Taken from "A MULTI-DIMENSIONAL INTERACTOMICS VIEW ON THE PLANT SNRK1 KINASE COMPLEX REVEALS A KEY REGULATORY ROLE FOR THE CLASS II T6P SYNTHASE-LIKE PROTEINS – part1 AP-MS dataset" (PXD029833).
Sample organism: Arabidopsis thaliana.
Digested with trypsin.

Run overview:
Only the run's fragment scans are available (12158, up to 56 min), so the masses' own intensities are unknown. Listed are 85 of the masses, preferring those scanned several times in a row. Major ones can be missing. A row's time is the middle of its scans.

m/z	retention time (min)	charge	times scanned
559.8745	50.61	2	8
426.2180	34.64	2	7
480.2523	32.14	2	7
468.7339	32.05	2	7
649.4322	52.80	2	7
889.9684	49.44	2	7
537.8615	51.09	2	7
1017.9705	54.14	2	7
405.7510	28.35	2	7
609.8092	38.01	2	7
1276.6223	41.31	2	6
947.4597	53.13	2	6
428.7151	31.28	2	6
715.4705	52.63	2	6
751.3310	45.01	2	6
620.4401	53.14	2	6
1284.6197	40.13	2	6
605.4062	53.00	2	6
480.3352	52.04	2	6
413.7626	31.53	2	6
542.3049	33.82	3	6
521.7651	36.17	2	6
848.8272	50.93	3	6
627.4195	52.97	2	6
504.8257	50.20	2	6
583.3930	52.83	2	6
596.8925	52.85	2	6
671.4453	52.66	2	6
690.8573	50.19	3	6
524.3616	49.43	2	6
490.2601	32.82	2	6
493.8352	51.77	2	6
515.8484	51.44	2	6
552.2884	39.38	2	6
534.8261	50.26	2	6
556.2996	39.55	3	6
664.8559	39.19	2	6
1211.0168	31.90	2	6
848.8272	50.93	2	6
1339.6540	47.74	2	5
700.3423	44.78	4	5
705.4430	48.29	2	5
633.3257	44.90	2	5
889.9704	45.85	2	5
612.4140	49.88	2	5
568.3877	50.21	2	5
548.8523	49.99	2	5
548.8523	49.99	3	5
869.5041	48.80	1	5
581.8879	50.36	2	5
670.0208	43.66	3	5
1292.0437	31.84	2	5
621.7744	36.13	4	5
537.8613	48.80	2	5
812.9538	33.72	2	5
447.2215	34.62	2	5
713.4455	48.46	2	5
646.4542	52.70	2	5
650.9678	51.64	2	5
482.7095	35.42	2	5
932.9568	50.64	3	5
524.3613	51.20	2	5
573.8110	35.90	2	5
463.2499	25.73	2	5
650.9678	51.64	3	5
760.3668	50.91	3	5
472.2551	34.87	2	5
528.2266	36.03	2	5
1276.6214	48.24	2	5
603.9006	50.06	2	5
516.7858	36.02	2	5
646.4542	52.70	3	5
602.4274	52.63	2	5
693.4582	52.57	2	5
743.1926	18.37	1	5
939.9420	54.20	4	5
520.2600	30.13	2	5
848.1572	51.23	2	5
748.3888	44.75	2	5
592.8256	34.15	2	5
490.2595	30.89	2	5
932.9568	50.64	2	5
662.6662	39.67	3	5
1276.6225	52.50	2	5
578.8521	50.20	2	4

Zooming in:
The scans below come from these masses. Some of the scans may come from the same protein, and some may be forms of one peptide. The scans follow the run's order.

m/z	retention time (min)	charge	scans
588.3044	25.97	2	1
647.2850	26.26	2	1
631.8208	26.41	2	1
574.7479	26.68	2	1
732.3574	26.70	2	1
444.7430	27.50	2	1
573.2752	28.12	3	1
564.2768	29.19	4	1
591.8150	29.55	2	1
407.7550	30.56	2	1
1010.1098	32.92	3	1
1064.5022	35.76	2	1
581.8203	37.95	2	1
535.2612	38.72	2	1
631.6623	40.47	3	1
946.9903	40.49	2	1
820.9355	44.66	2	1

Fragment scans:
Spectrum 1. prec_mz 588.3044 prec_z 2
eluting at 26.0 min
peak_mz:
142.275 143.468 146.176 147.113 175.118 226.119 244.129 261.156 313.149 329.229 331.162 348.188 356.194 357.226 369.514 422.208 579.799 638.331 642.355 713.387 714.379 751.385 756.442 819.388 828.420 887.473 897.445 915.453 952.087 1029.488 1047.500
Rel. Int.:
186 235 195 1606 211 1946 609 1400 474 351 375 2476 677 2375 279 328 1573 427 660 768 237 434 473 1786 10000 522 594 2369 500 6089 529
Hits:
#1 VTRPSTADSNK, probability 0.99
Source protein: Protein MODIFIER OF SNC1 1 (MOS1, Q9SB63)
Peak annotations: 828.420 b8 | 1029.488 b10 | 348.188 y3 | 357.226 b3 | 915.453 b9 | 819.388 y8 | 147.113 y1 | 261.156 y2 | 713.387 b7 | 642.355 b6 | 244.129 y2-NH3 | 897.445 b9-H2O | 331.162 y3-NH3 | 329.229 a3

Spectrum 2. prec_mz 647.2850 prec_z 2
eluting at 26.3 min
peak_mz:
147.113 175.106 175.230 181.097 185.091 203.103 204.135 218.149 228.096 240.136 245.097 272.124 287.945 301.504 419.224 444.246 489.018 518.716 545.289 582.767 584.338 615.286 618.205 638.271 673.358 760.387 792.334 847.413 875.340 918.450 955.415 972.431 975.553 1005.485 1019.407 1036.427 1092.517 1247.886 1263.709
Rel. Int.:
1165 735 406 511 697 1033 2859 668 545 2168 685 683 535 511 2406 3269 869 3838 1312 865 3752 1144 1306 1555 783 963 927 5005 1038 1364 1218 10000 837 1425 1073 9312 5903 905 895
Hits:
#1 [Acetyl]-SKPM[Oxidation]EEDTNGK, probability 0.99
Source protein: a variant or close relative of Small nuclear ribonucleoprotein Sm D2 (At2g47640, Q8RUH0)
Peak annotations: 972.431 y9-CH4SO | 1036.427 y9 | 518.716 y9^2 | 204.135 y2 | 419.224 y4 | 240.136 b2-H2O | 638.271 p-H2O^2 | 618.205 int PM[Oxidation]EED | 147.113 y1 | 615.286 p-CH4SO^2 | 1019.407 y9-NH3 | 875.340 b7 | 792.334 y7 | 582.767 y10^2

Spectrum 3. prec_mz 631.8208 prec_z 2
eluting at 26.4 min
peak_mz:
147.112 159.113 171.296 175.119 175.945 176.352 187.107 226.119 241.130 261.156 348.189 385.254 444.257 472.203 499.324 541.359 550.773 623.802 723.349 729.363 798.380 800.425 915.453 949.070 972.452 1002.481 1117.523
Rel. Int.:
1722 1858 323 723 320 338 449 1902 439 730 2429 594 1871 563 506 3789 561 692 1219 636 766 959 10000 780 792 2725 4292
Against scan 1, the neutral mass is about 87.03 Da heavier. The peaks in common include that scan's y1, y2 and y3. Shifted by that mass: scan 1's b3 to 444.257 (b4 here), b7 to 800.425 (b8 here), b8 to 915.453 (b9 here), b9 to 1002.481 (b10 here).
Hits:
#1 SVTRPSTADSNK, probability 0.99
Source protein: Protein MODIFIER OF SNC1 1 (MOS1, Q9SB63)
Peak annotations: 915.453 b9 | 1002.481 b10 | 348.189 y3 | 444.257 b4 | 159.113 a2 | 147.112 y1 | 800.425 b8 | 261.156 y2 | 472.203 int PSTAD | 187.107 b2

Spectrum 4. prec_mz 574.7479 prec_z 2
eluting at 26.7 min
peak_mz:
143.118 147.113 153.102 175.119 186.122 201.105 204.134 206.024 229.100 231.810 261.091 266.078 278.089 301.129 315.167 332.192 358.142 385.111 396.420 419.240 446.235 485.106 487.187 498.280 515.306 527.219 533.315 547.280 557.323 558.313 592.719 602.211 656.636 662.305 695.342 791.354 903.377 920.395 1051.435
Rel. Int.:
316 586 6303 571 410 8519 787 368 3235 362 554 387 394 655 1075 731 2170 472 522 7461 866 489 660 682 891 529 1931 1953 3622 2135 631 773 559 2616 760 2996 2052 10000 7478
Hits:
#1 PMEEDTNQGK, probability 0.99
Source protein: Small nuclear ribonucleoprotein Sm D2 (At2g47640, Q8RUH0)
Peak annotations: 920.395 y8 | 201.105 a2 | 1051.435 y9 | 229.100 b2 | 791.354 y7 | 662.305 y6 | 358.142 b3 | 547.280 y5 | 315.167 y3-NH3 | 446.235 y4 | 204.134 y2 | 602.211 b5 | 332.192 y3 | 487.187 b4 | 147.113 y1 | 261.091 int ME | 186.122 y2-H2O

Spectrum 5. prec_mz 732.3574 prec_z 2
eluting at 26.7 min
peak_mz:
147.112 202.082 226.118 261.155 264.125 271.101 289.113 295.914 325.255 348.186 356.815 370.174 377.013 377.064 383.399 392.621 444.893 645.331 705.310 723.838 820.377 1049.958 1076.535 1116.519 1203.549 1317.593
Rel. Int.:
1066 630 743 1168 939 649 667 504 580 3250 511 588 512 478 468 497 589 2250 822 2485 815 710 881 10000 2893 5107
Relative to scan 3, this peptide measures about 201.07 Da heavier. Shared peaks include that scan's y1, y2 and y3. Shifted by that mass: that scan's b4 to 645.331 (b7 here), b9 to 1116.519 (b12 here), b10 to 1203.549 (b13 here).
Hits:
#1 SGGSVTRPSTADSNK, probability 0.99
Source protein: Protein MODIFIER OF SNC1 1 (MOS1, Q9SB63)
Peak annotations: 1116.519 b12 | 1317.593 b14 | 348.186 y3 | 1203.549 b13 | 723.838 p-NH3^2 | 645.331 b7 | 261.155 y2 | 147.112 y1 | 1076.535 y10 | 705.310 y7-NH3 | 289.113 b4 | 271.101 b4-H2O | 202.082 b3 | 370.174 b5-H2O

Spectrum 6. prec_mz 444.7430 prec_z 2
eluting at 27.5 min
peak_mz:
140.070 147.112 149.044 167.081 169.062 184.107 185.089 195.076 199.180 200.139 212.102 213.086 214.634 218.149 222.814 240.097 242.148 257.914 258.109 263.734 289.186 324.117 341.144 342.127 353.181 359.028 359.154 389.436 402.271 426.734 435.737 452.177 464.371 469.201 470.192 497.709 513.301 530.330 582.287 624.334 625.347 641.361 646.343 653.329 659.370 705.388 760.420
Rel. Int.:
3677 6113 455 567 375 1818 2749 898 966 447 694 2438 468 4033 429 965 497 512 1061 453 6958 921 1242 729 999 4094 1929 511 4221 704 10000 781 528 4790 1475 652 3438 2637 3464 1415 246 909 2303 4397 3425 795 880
Hits:
#1 QTEQIAAK, probability 0.99
Source protein: Protein MODIFIER OF SNC1 1 (MOS1, Q9SB63)
Peak annotations: 435.737 p-H2O^2 | 289.186 y3 | 147.112 y1 | 469.201 b4-H2O | 653.329 b6-H2O | 402.271 y4 | 218.149 y2 | 582.287 b5-H2O | 513.301 y5-NH3 | 659.370 y6 | 530.330 y5 | 213.086 b2-NH3 | 359.154 b3 | 470.192 b4-NH3 | 341.144 b3-H2O | 258.109 int EQ | 240.097 int EQ-H2O | 641.361 y6-H2O | 760.420 y7 | 342.127 b3-NH3 | 212.102 b2-H2O | 242.148 int QI | 200.139 y2-H2O

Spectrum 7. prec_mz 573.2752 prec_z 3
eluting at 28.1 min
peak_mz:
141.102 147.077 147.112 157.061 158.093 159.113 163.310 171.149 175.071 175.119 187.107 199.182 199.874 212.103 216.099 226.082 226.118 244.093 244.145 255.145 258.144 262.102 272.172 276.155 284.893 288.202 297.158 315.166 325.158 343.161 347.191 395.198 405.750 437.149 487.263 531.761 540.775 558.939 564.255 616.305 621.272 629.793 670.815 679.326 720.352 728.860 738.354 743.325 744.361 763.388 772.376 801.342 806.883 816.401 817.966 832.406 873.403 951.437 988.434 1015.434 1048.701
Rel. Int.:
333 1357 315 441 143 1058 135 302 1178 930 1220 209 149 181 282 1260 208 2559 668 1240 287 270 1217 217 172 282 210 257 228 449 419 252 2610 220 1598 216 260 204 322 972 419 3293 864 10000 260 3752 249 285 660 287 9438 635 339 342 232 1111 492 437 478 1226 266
Hits:
#1 SSSVVNRDEQESQPR, probability 0.99
Source protein: Protein MODIFIER OF SNC1 1 (MOS1, Q9SB63)
Peak annotations: 679.326 y11^2 | 772.376 y13^2 | 728.860 y12^2 | 629.793 y10^2 | 244.093 b3-H2O | 487.263 y4 | 147.077 a2 | 255.145 y2-NH3 | 187.107 int SV | 272.172 y2 | 175.071 b2 | 159.113 int SV-CO | 616.305 y5 | 175.119 y1 | 670.815 y11-NH3^2 | 744.361 y6 | 873.403 y7 | 988.434 y8 | 343.161 b4-H2O | 157.061 b2-H2O | 621.272 y10-NH3^2 | 806.883 y14-H2O^2 | 564.255 y9-NH3^2 | 216.099 int SQ | 262.102 b3 | 720.352 y12-NH3^2 | 226.118 int QP | 158.093 y1-NH3

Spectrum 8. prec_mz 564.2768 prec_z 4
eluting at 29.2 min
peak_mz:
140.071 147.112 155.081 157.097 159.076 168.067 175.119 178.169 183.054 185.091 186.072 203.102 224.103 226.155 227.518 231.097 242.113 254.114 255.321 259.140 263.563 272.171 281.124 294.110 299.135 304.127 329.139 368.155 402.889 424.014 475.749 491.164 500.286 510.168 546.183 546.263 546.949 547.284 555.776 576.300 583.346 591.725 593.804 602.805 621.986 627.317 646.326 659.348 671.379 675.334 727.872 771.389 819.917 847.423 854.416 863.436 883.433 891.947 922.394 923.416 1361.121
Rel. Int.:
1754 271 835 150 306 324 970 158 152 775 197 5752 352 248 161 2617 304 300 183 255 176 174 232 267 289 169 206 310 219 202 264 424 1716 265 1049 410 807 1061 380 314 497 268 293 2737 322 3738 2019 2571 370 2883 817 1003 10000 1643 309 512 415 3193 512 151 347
Hits:
#1 TESGPGSPSHLSNRPSSGGSVTR, probability 0.99
Source protein: Protein MODIFIER OF SNC1 1 (MOS1, Q9SB63)
Peak annotations: 819.917 y16^2 | 203.102 a2 | 627.317 y19^3 | 891.947 y18^2 | 675.334 y21^3 | 602.805 y12^2 | 231.097 b2 | 659.348 y13^2 | 646.326 y20^3 | 847.423 y9 | 547.284 y16^3 M+1 | 771.389 y15^2 | 175.119 y1 | 155.081 int GP | 727.872 y14^2 | 546.949 y16^3 | 185.091 int SP | 863.436 y17^2 | 883.433 y18-NH3^2 | 224.103 int SGP-H2O | 854.416 y17-H2O^2 | 242.113 int SGP | 593.804 y12-H2O^2 | 299.135 int SGPG | 259.140 y2-NH3 | 157.097 int SP-CO

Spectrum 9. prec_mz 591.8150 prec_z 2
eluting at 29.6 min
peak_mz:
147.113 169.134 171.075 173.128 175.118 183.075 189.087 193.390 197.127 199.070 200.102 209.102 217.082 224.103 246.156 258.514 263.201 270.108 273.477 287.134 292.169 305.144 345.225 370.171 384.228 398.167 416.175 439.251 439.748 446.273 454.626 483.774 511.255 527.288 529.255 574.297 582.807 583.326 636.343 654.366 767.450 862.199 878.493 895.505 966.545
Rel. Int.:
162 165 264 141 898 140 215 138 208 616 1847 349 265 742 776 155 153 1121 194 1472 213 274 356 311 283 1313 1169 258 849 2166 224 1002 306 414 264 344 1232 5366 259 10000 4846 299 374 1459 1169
Hits:
#1 ESAQIAHTVAR, probability 0.99
Source protein: Lon protease homolog 1, mitochondrial (LON1, P93655) (or a close relative)
Peak annotations: 654.366 y6 | 583.326 y5 | 767.450 y7 | 446.273 y4 | 200.102 int AQ | 287.134 int SAQ | 895.505 y8 | 398.167 b4-H2O | 582.807 p-H2O^2 | 416.175 b4 | 966.545 y9 | 270.108 b3-H2O | 483.774 y9^2 | 175.118 y1 | 439.748 y8-NH3^2 | 246.156 y2 | 199.070 b2-H2O | 527.288 y10^2 | 878.493 y8-NH3 | 345.225 y3 | 209.102 int AH | 511.255 b5-H2O | 384.228 y7^2 | 217.082 b2 | 529.255 b5 | 439.251 y8-H2O^2 | 189.087 a2 | 292.169 y5^2

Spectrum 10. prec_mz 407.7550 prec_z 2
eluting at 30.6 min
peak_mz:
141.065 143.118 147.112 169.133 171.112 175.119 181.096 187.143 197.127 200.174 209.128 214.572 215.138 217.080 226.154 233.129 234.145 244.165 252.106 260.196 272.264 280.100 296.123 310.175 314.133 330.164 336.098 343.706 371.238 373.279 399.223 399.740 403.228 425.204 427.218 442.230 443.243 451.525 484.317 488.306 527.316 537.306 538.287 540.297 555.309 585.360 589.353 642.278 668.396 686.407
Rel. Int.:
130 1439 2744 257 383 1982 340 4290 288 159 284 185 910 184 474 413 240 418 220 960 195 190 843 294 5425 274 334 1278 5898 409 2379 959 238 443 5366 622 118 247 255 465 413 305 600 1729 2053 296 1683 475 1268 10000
Hits:
#1 KPTDIIK, probability 0.99
Source protein: Uncharacterized protein F17J6.9 (F17J6.9, Q9C6Q0)
Peak annotations: 686.407 y6 | 314.133 int PTD | 427.218 int PTDI | 147.112 y1 | 555.309 b5 | 540.297 int PTDII | 589.353 y5 | 343.706 y6^2 | 668.396 b6 | 260.196 y2 | 296.123 int PTD-H2O | 442.230 b4 | 538.287 b5-NH3 | 226.154 b2 | 488.306 y4 | 425.204 b4-NH3 | 527.316 a5 | 373.279 y3 | 537.306 b5-H2O | 310.175 b3-NH3 | 209.128 b2-NH3 | 330.164 int TDI

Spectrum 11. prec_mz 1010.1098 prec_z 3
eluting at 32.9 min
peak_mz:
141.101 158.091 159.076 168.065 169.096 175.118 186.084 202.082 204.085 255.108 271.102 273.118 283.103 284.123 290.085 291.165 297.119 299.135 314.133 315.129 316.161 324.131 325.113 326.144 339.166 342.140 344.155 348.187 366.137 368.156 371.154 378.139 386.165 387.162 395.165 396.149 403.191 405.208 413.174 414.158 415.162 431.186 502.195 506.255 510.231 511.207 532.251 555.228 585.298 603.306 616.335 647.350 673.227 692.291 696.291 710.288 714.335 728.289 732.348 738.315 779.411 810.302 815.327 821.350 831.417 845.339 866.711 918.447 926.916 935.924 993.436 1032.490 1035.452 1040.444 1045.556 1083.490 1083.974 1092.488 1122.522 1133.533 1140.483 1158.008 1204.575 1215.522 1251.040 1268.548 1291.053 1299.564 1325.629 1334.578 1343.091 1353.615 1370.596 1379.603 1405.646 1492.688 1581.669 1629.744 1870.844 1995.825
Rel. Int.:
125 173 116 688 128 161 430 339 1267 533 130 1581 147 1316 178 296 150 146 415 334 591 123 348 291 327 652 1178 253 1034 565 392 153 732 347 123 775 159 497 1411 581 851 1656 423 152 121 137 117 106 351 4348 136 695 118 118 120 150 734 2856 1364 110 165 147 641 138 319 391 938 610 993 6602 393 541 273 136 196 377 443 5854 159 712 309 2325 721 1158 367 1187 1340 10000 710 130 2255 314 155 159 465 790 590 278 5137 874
Hits:
#1 ASNASPADMPTDPGSHSSNATNSVEPTGGSGK, probability 0.99
Source protein: Protein MODIFIER OF SNC1 1 (MOS1, Q9SB63)
Peak annotations: 1299.564 y27^2 | 935.924 y20^2 | 1092.488 y23^2 | 1870.844 y20 | 603.306 y7 | 1158.008 y24^2 | 1343.091 y28^2 | 431.186 b5 | 273.118 b3 | 413.174 b5-H2O | 732.348 y8 | 1291.053 y27-NH3^2 | 284.123 int PAD | 344.155 b4 | 1215.522 y25^2 | 926.916 y20-H2O^2 | 415.162 int PADM | 1492.688 y16 | 714.335 y8-H2O | 1204.575 y13 | 1133.533 y12 | 918.447 y10 | 316.161 a4 | 414.158 b5-NH3 | 1032.490 y11 | 255.108 b3-H2O | 405.208 y5 | 1405.646 y15 | 1083.974 y23-NH3^2 | 314.133 int PTD | 993.436 y21^2 | 371.154 int SPAD | 845.339 b9 | 1083.490 y23-H2O^2 | 1251.040 y26^2 | 585.298 y7-H2O | 202.082 int SN | 831.417 y9 | 291.165 y3 | 326.144 b4-H2O | 1629.744 y17 | 1035.452 y22-NH3^2 | 348.187 y4 | 403.191 a5 | 506.255 y6 | 511.207 b6-NH3 | 1334.578 y28-NH3^2 | 169.096 int PA | 141.101 int PA-CO | 510.231 b6-H2O | 696.291 b8-H2O | 159.076 b2

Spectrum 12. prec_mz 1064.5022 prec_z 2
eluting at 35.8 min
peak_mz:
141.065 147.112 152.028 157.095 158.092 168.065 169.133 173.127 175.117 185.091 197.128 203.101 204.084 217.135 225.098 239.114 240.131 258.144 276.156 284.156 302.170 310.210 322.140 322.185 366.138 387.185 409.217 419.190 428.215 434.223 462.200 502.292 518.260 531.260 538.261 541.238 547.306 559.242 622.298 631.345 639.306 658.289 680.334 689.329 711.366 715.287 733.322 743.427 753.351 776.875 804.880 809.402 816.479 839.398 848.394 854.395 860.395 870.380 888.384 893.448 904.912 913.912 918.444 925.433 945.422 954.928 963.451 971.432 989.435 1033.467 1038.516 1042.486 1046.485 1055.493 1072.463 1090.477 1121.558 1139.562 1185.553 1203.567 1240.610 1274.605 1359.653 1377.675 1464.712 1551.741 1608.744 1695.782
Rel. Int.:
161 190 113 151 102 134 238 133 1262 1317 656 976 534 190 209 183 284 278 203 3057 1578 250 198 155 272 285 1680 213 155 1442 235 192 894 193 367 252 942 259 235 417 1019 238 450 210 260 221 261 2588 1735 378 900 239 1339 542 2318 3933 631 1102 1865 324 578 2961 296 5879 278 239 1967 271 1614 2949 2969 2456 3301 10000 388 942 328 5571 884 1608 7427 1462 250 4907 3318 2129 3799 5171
Hits:
#1 TTVMSGSSHTTLATNTESFR, probability 0.99
Source protein: Protein MODIFIER OF SNC1 1 (MOS1, Q9SB63)
Peak annotations: 1055.493 p-H2O^2 | 1240.610 y11 | 925.433 y8 | 1139.562 y10 | 1695.782 y16 | 1377.675 y12 | 854.395 y7 | 1608.744 y15 | 1464.712 y13 | 284.156 b3-H2O | 1038.516 y9 | 913.912 y17^2 | 848.394 y16^2 | 1551.741 y14 | 963.451 y18^2 | 888.384 b9 | 753.351 y6 | 409.217 y3 | 989.435 b10 | 1203.567 b12 | 302.170 b3 | 1274.605 b13 | 185.091 b2-H2O | 175.117 y1 | 870.380 b9-H2O | 639.306 y5 | 203.101 b2 | 1090.477 b11 | 804.880 y15^2 | 1185.553 b12-H2O | 860.395 b17^2 | 904.912 y17-H2O^2 | 839.398 y16-H2O^2 | 680.334 y12-H2O^2 | 1072.463 b11-H2O | 538.261 y4 | 1121.558 y10-H2O | 733.322 b8-H2O | 1359.653 y12-H2O | 954.928 y18-NH3^2 | 419.190 int TVMS | 225.098 int SH | 239.114 int HT | 322.185 y2 | 158.092 y1-NH3

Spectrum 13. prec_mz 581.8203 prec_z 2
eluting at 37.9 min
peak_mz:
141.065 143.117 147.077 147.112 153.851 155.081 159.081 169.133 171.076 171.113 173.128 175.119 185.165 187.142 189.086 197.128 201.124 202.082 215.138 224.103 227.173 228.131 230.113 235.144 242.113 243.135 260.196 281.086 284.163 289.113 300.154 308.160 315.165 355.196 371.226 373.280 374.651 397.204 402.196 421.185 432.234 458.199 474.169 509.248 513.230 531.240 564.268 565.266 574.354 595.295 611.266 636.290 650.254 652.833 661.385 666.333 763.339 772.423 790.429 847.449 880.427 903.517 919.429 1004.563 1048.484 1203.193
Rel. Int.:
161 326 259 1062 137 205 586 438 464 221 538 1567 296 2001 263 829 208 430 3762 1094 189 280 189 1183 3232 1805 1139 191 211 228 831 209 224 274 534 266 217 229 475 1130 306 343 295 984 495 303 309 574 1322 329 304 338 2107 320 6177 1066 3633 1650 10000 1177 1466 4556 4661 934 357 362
Hits:
#1 ASTLESSNLLK, probability 0.99
Source protein: Uncharacterized protein (At3g45630, A0A654FD35)
Peak annotations: 790.429 y7 | 661.385 y6 | 903.517 y8 | 215.138 int TL | 242.113 b3-H2O | 187.142 int TL-CO | 243.135 int LE | 772.423 y7-H2O | 574.354 y5 | 260.196 y2 | 147.112 y1 | 1004.563 y9 | 197.128 int TL-H2O | 402.196 int SSNL | 171.076 int ST-H2O | 202.082 int SN | 355.196 b4-H2O | 373.280 y3 | 189.086 int ST | 289.113 int SSN | 315.165 int SNL | 227.173 int LL | 141.065 b2-H2O

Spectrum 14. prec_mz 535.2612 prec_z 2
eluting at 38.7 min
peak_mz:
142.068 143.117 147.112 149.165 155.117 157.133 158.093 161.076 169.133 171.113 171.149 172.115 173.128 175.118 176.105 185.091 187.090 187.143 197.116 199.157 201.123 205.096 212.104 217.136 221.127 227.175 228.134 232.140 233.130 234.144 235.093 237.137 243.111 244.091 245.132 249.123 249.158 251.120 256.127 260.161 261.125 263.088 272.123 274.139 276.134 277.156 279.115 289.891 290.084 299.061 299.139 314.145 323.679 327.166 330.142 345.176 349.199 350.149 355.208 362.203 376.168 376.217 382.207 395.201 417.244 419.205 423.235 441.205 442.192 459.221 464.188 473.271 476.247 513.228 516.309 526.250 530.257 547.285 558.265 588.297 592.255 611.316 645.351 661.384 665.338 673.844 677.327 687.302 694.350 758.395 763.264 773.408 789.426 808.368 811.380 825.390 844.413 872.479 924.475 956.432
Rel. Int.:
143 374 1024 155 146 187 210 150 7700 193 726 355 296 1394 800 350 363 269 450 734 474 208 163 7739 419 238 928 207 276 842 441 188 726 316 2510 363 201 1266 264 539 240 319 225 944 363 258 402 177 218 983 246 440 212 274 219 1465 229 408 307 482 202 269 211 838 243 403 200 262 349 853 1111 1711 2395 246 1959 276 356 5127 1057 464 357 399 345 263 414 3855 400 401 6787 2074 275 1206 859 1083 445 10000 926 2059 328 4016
Hits:
#1 IMMFANQSK, probability 0.99
Source protein: AT-hook motif nuclear-localized protein 14 (AHL14, A1L4X7)
Peak annotations: 825.390 y7 | 217.136 a2 | 694.350 y6 | 547.285 y5 | 956.432 y8 | 245.132 b2 | 476.247 y4 | 345.176 y3-NH3 | 251.120 int MF-CO | 808.368 y7-NH3 | 147.112 y1 | 459.221 y4-NH3 | 234.144 y2 | 362.203 y3 | 235.093 int MM-CO | 314.145 int ANQ | 279.115 int MF | 677.327 y6-NH3 | 530.257 y5-NH3 | 263.088 int MM | 526.250 p-H2O^2 | 330.142 int NQS | 376.168 b3

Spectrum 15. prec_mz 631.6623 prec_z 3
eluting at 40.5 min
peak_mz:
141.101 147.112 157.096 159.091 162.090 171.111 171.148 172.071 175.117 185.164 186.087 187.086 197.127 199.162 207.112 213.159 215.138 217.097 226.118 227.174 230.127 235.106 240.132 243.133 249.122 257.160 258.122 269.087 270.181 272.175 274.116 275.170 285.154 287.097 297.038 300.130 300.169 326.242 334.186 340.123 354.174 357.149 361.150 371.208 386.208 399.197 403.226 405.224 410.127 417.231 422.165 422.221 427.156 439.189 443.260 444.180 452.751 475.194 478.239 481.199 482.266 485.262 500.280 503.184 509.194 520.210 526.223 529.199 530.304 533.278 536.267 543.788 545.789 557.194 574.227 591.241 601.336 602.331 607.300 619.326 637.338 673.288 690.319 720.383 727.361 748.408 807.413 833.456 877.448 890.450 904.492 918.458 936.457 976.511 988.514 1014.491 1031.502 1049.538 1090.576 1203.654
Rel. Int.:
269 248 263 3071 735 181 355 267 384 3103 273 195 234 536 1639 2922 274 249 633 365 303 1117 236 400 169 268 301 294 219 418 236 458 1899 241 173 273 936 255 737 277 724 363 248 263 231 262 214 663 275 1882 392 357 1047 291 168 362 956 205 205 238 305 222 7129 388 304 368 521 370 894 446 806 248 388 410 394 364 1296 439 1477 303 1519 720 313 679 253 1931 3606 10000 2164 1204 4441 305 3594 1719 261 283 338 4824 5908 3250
Hits:
#1 FSGNNAVIWAPVHPQQK, probability 0.99
Source protein: Protein MODIFIER OF SNC1 1 (MOS1, Q9SB63)
Peak annotations: 833.456 y7 | 500.280 y4 | 1090.576 y9 | 904.492 y8 | 1203.654 y10 | 185.164 int VI-CO | 159.091 imm. W | 213.159 int VI | 285.154 int NAV | 417.231 y7^2 | 207.112 a2 | 637.338 y5 | 235.106 b2 | 452.751 y8^2 | 300.169 int IW | 334.186 int PVH | 354.174 int PQQ | 673.288 b7-NH3 | 405.224 int APVH | 226.118 int PQ | 275.170 y2 | 602.331 y10^2 | 272.175 int IW-CO | 574.227 b6-NH3 | 503.184 b5-NH3 | 545.789 y9^2 | 520.210 b5 | 357.149 int GNNA | 690.319 b7 | 482.266 y4-H2O | 230.127 int WA-CO | 258.122 int WA | 300.130 int NNA | 186.087 int NA | 257.160 y2-H2O | 172.071 int GN | 371.208 int IWA | 399.197 int NNAV | 217.097 b2-H2O | 147.112 y1 | 274.116 b3-H2O | 197.127 int PV | 403.226 y3 | 171.111 int AV

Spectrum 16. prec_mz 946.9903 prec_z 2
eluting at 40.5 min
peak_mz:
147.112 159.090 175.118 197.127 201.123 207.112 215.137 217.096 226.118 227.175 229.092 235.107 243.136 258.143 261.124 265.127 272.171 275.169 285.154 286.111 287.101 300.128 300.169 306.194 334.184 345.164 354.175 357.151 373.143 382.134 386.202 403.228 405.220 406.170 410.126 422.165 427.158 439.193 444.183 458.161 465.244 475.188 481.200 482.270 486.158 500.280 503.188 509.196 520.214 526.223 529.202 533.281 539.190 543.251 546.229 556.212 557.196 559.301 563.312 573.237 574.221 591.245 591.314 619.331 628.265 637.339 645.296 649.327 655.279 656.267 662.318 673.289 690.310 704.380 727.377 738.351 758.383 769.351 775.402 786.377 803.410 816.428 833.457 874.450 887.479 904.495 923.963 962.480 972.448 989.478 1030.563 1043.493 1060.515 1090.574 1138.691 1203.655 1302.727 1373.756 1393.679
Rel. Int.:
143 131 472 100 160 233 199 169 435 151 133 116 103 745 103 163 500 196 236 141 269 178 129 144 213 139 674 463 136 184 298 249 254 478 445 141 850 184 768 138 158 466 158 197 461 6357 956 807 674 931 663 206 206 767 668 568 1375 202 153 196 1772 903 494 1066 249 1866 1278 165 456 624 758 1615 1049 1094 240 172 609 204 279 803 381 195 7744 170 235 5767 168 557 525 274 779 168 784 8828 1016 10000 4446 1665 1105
The same neutral mass as scan 15, at another charge and at about the same time. Shared peaks include scan 15's y2, y3, y4, y5, y7, y8, y9 and y10.
Hits:
#1 FSGNNAVIWAPVHPQQK, probability 0.99
Source protein: Protein MODIFIER OF SNC1 1 (MOS1, Q9SB63)
Peak annotations: 1203.655 y10 | 1090.574 y9 | 833.457 y7 | 500.280 y4 | 904.495 y8 | 1302.727 y11 | 637.339 y5 | 574.221 b6-NH3 | 1373.756 y12 | 673.289 b7-NH3 | 1393.679 b13 | 690.310 b7 | 503.188 b5-NH3 | 591.245 b6 | 786.377 b8-NH3 | 1060.515 b10 | 662.318 a7 | 258.143 y2-NH3 | 354.175 int PQQ | 520.214 b5 | 972.448 b9-NH3 | 406.170 b4 | 357.151 int GNNA | 226.118 int PQ | 386.202 y3-NH3 | 989.478 b9 | 405.220 int APVH | 403.228 y3 | 285.154 int NAV | 887.479 y8-NH3 | 207.112 a2 | 334.184 int PVH | 482.270 y4-H2O | 573.237 b6-H2O | 275.169 y2 | 816.428 y7-NH3 | 300.128 int NNA | 217.096 b2-H2O | 1043.493 b10-NH3 | 147.112 y1 | 286.111 int GNN | 373.143 int SGNN | 229.092 int NN | 159.090 imm. W | 300.169 int IW | 235.107 b2 | 197.127 int PV

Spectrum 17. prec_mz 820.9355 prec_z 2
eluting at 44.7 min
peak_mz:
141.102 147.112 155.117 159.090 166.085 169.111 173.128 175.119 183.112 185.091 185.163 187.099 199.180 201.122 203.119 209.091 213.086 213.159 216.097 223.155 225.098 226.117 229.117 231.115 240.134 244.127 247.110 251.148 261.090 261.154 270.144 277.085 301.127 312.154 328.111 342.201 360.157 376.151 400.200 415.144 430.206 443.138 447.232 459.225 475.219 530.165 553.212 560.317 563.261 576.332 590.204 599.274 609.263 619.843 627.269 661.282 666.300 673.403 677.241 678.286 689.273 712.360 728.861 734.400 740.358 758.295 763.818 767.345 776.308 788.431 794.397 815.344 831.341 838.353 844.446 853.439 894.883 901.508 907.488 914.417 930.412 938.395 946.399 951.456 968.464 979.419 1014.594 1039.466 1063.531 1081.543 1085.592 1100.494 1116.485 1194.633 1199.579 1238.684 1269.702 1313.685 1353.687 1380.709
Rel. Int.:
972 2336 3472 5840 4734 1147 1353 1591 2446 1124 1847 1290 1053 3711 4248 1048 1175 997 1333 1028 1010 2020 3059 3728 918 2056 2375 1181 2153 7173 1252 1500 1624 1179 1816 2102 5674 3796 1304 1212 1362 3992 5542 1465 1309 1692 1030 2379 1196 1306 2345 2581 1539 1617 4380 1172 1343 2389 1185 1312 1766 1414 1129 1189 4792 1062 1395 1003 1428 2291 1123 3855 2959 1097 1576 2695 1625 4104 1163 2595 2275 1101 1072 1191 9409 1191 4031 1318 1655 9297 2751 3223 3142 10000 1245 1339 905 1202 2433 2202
Hits:
#1 SSLDSHLLDLLWNK, probability 0.95
Source protein: COP9 signalosome complex subunit 5a (CSN5A, Q8LAZ7) (or a close relative)
Peak annotations: 1194.633 b11 | 968.464 b9 | 1081.543 b10 | 261.154 y2 | 159.090 imm. W | 447.232 y3 | 740.358 b7 | 627.269 b6 | 901.508 y7 | 1014.594 y8 | 853.439 b8 | 599.274 a6 | 673.403 y5 | 560.317 y4 | 147.112 y1 | 788.431 y6 | 1380.709 b12 | 342.201 int LLD | 244.127 y2-NH3 | 1063.531 b10-H2O | 619.843 y10^2 | 609.263 b6-H2O | 712.360 a7 | 430.206 y3-NH3 | 1238.684 y10 | 576.332 y9^2 | 270.144 b3-H2O

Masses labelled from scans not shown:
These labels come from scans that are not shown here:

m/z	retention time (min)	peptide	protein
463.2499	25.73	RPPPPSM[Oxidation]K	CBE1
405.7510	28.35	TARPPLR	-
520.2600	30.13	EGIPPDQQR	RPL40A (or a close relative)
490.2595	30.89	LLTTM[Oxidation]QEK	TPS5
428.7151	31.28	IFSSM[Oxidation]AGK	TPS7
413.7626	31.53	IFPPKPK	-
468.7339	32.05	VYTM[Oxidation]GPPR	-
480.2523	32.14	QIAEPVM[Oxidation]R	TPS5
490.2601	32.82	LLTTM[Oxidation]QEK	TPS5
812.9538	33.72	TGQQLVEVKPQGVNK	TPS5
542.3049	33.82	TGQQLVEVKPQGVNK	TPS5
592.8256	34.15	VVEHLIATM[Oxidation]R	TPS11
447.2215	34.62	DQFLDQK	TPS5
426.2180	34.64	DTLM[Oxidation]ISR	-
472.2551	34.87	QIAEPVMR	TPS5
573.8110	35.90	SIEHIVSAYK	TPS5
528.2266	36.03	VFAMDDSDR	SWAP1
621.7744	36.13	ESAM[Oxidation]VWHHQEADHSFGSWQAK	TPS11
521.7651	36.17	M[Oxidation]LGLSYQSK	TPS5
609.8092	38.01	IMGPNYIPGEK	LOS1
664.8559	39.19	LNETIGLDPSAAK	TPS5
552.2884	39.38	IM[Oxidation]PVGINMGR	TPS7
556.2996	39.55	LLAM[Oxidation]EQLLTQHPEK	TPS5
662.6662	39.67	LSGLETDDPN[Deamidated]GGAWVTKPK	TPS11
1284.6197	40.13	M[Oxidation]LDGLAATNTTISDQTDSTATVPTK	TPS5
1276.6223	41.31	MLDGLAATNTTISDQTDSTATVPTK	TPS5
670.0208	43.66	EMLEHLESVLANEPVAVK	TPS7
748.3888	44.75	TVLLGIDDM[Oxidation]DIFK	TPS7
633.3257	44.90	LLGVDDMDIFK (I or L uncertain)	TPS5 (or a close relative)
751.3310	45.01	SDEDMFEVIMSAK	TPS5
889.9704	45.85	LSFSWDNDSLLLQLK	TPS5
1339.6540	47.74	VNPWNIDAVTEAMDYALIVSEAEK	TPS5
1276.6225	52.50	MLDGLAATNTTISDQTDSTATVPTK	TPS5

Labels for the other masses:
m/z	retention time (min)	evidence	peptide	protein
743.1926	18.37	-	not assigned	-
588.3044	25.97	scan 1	VTRPSTADSNK	MOS1
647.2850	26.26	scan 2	[Acetyl]-SKPM[Oxidation]EEDTNGK	a variant or close relative of Small nuclear ribonucleoprotein Sm D2 (Q8RUH0)
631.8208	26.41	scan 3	SVTRPSTADSNK	MOS1
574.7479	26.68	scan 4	PMEEDTNQGK	Small nuclear ribonucleoprotein Sm D2 (Q8RUH0)
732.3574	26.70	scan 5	SGGSVTRPSTADSNK	MOS1
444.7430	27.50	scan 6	QTEQIAAK	MOS1
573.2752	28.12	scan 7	SSSVVNRDEQESQPR	MOS1
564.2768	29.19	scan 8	TESGPGSPSHLSNRPSSGGSVTR	MOS1
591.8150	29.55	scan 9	ESAQIAHTVAR	LON1 (or a close relative)
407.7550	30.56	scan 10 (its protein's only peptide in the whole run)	KPTDIIK	F17J6.9 (rests on one peptide)
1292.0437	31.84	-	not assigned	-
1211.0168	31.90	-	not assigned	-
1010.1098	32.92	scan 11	ASNASPADMPTDPGSHSSNATNSVEPTGGSGK	MOS1
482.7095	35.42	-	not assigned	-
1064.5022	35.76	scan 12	TTVMSGSSHTTLATNTESFR	MOS1
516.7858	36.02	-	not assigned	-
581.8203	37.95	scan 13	ASTLESSNLLK	Uncharacterized protein (A0A654FD35)
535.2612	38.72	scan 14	IMMFANQSK	AHL14
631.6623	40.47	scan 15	FSGNNAVIWAPVHPQQK	MOS1
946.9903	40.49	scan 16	FSGNNAVIWAPVHPQQK	MOS1
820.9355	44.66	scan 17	SSLDSHLLDLLWNK	CSN5A (or a close relative)
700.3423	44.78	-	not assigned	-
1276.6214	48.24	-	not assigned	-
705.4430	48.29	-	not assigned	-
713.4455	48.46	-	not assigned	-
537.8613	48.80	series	likely an ethoxylated polymer, in a series with steps of C2H4O	-
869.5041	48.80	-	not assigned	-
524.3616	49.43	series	likely an ethoxylated polymer, in a series with steps of C2H4O	-
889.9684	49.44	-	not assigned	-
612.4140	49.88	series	likely an ethoxylated polymer, in a series with steps of C2H4O	-
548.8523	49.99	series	likely an ethoxylated polymer, in a series with steps of C2H4O	-
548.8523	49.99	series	likely an ethoxylated polymer, in a series with steps of C2H4O	-
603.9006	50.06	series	likely an ethoxylated polymer, in a series with steps of C2H4O	-
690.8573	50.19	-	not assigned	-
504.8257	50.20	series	likely an ethoxylated polymer, in a series with steps of C2H4O	-
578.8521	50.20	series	likely an ethoxylated polymer, in a series with steps of C2H4O	-
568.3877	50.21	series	likely an ethoxylated polymer, in a series with steps of C2H4O	-
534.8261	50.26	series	likely an ethoxylated polymer, in a series with steps of C2H4O	-
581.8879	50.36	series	likely an ethoxylated polymer, in a series with steps of C2H4O	-
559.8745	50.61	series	likely an ethoxylated polymer, in a series with steps of C2H4O	-
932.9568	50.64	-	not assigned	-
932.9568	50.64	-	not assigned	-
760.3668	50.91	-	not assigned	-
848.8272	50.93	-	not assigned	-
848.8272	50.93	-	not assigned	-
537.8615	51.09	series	likely an ethoxylated polymer, in a series with steps of C2H4O	-
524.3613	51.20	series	likely an ethoxylated polymer, in a series with steps of C2H4O	-
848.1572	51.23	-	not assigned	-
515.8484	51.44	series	likely an ethoxylated polymer, in a series with steps of C2H4O	-
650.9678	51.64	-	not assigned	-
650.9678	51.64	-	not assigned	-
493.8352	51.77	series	likely an ethoxylated polymer, in a series with steps of C2H4O	-
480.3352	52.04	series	likely an ethoxylated polymer, in a series with steps of C2H4O	-
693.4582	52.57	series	likely an ethoxylated polymer, in a series with steps of C2H4O	-
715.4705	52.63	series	likely an ethoxylated polymer, in a series with steps of C2H4O	-
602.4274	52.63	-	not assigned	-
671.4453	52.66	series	likely an ethoxylated polymer, in a series with steps of C2H4O	-
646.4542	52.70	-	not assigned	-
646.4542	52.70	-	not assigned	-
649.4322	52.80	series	likely an ethoxylated polymer, in a series with steps of C2H4O	-
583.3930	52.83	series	likely an ethoxylated polymer, in a series with steps of C2H4O	-
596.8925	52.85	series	likely an ethoxylated polymer, in a series with steps of C2H4O	-
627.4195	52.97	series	likely an ethoxylated polymer, in a series with steps of C2H4O	-
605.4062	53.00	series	likely an ethoxylated polymer, in a series with steps of C2H4O	-
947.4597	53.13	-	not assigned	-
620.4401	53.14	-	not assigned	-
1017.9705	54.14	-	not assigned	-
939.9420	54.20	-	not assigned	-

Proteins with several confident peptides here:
- Scans 1, 3, 5, 6, 7, 8, 11, 12, 15 and 16: 9 peptides of Protein MODIFIER OF SNC1 1 (MOS1, Q9SB63). These scans cover residues 75-105, 527-541, 623-642, 725-756, 957-973 and 1124-1131 of its 1412 residues.
- Scans 2 and 4: 2 peptides of Small nuclear ribonucleoprotein Sm D2 (At2g47640, Q8RUH0) or of its close relatives.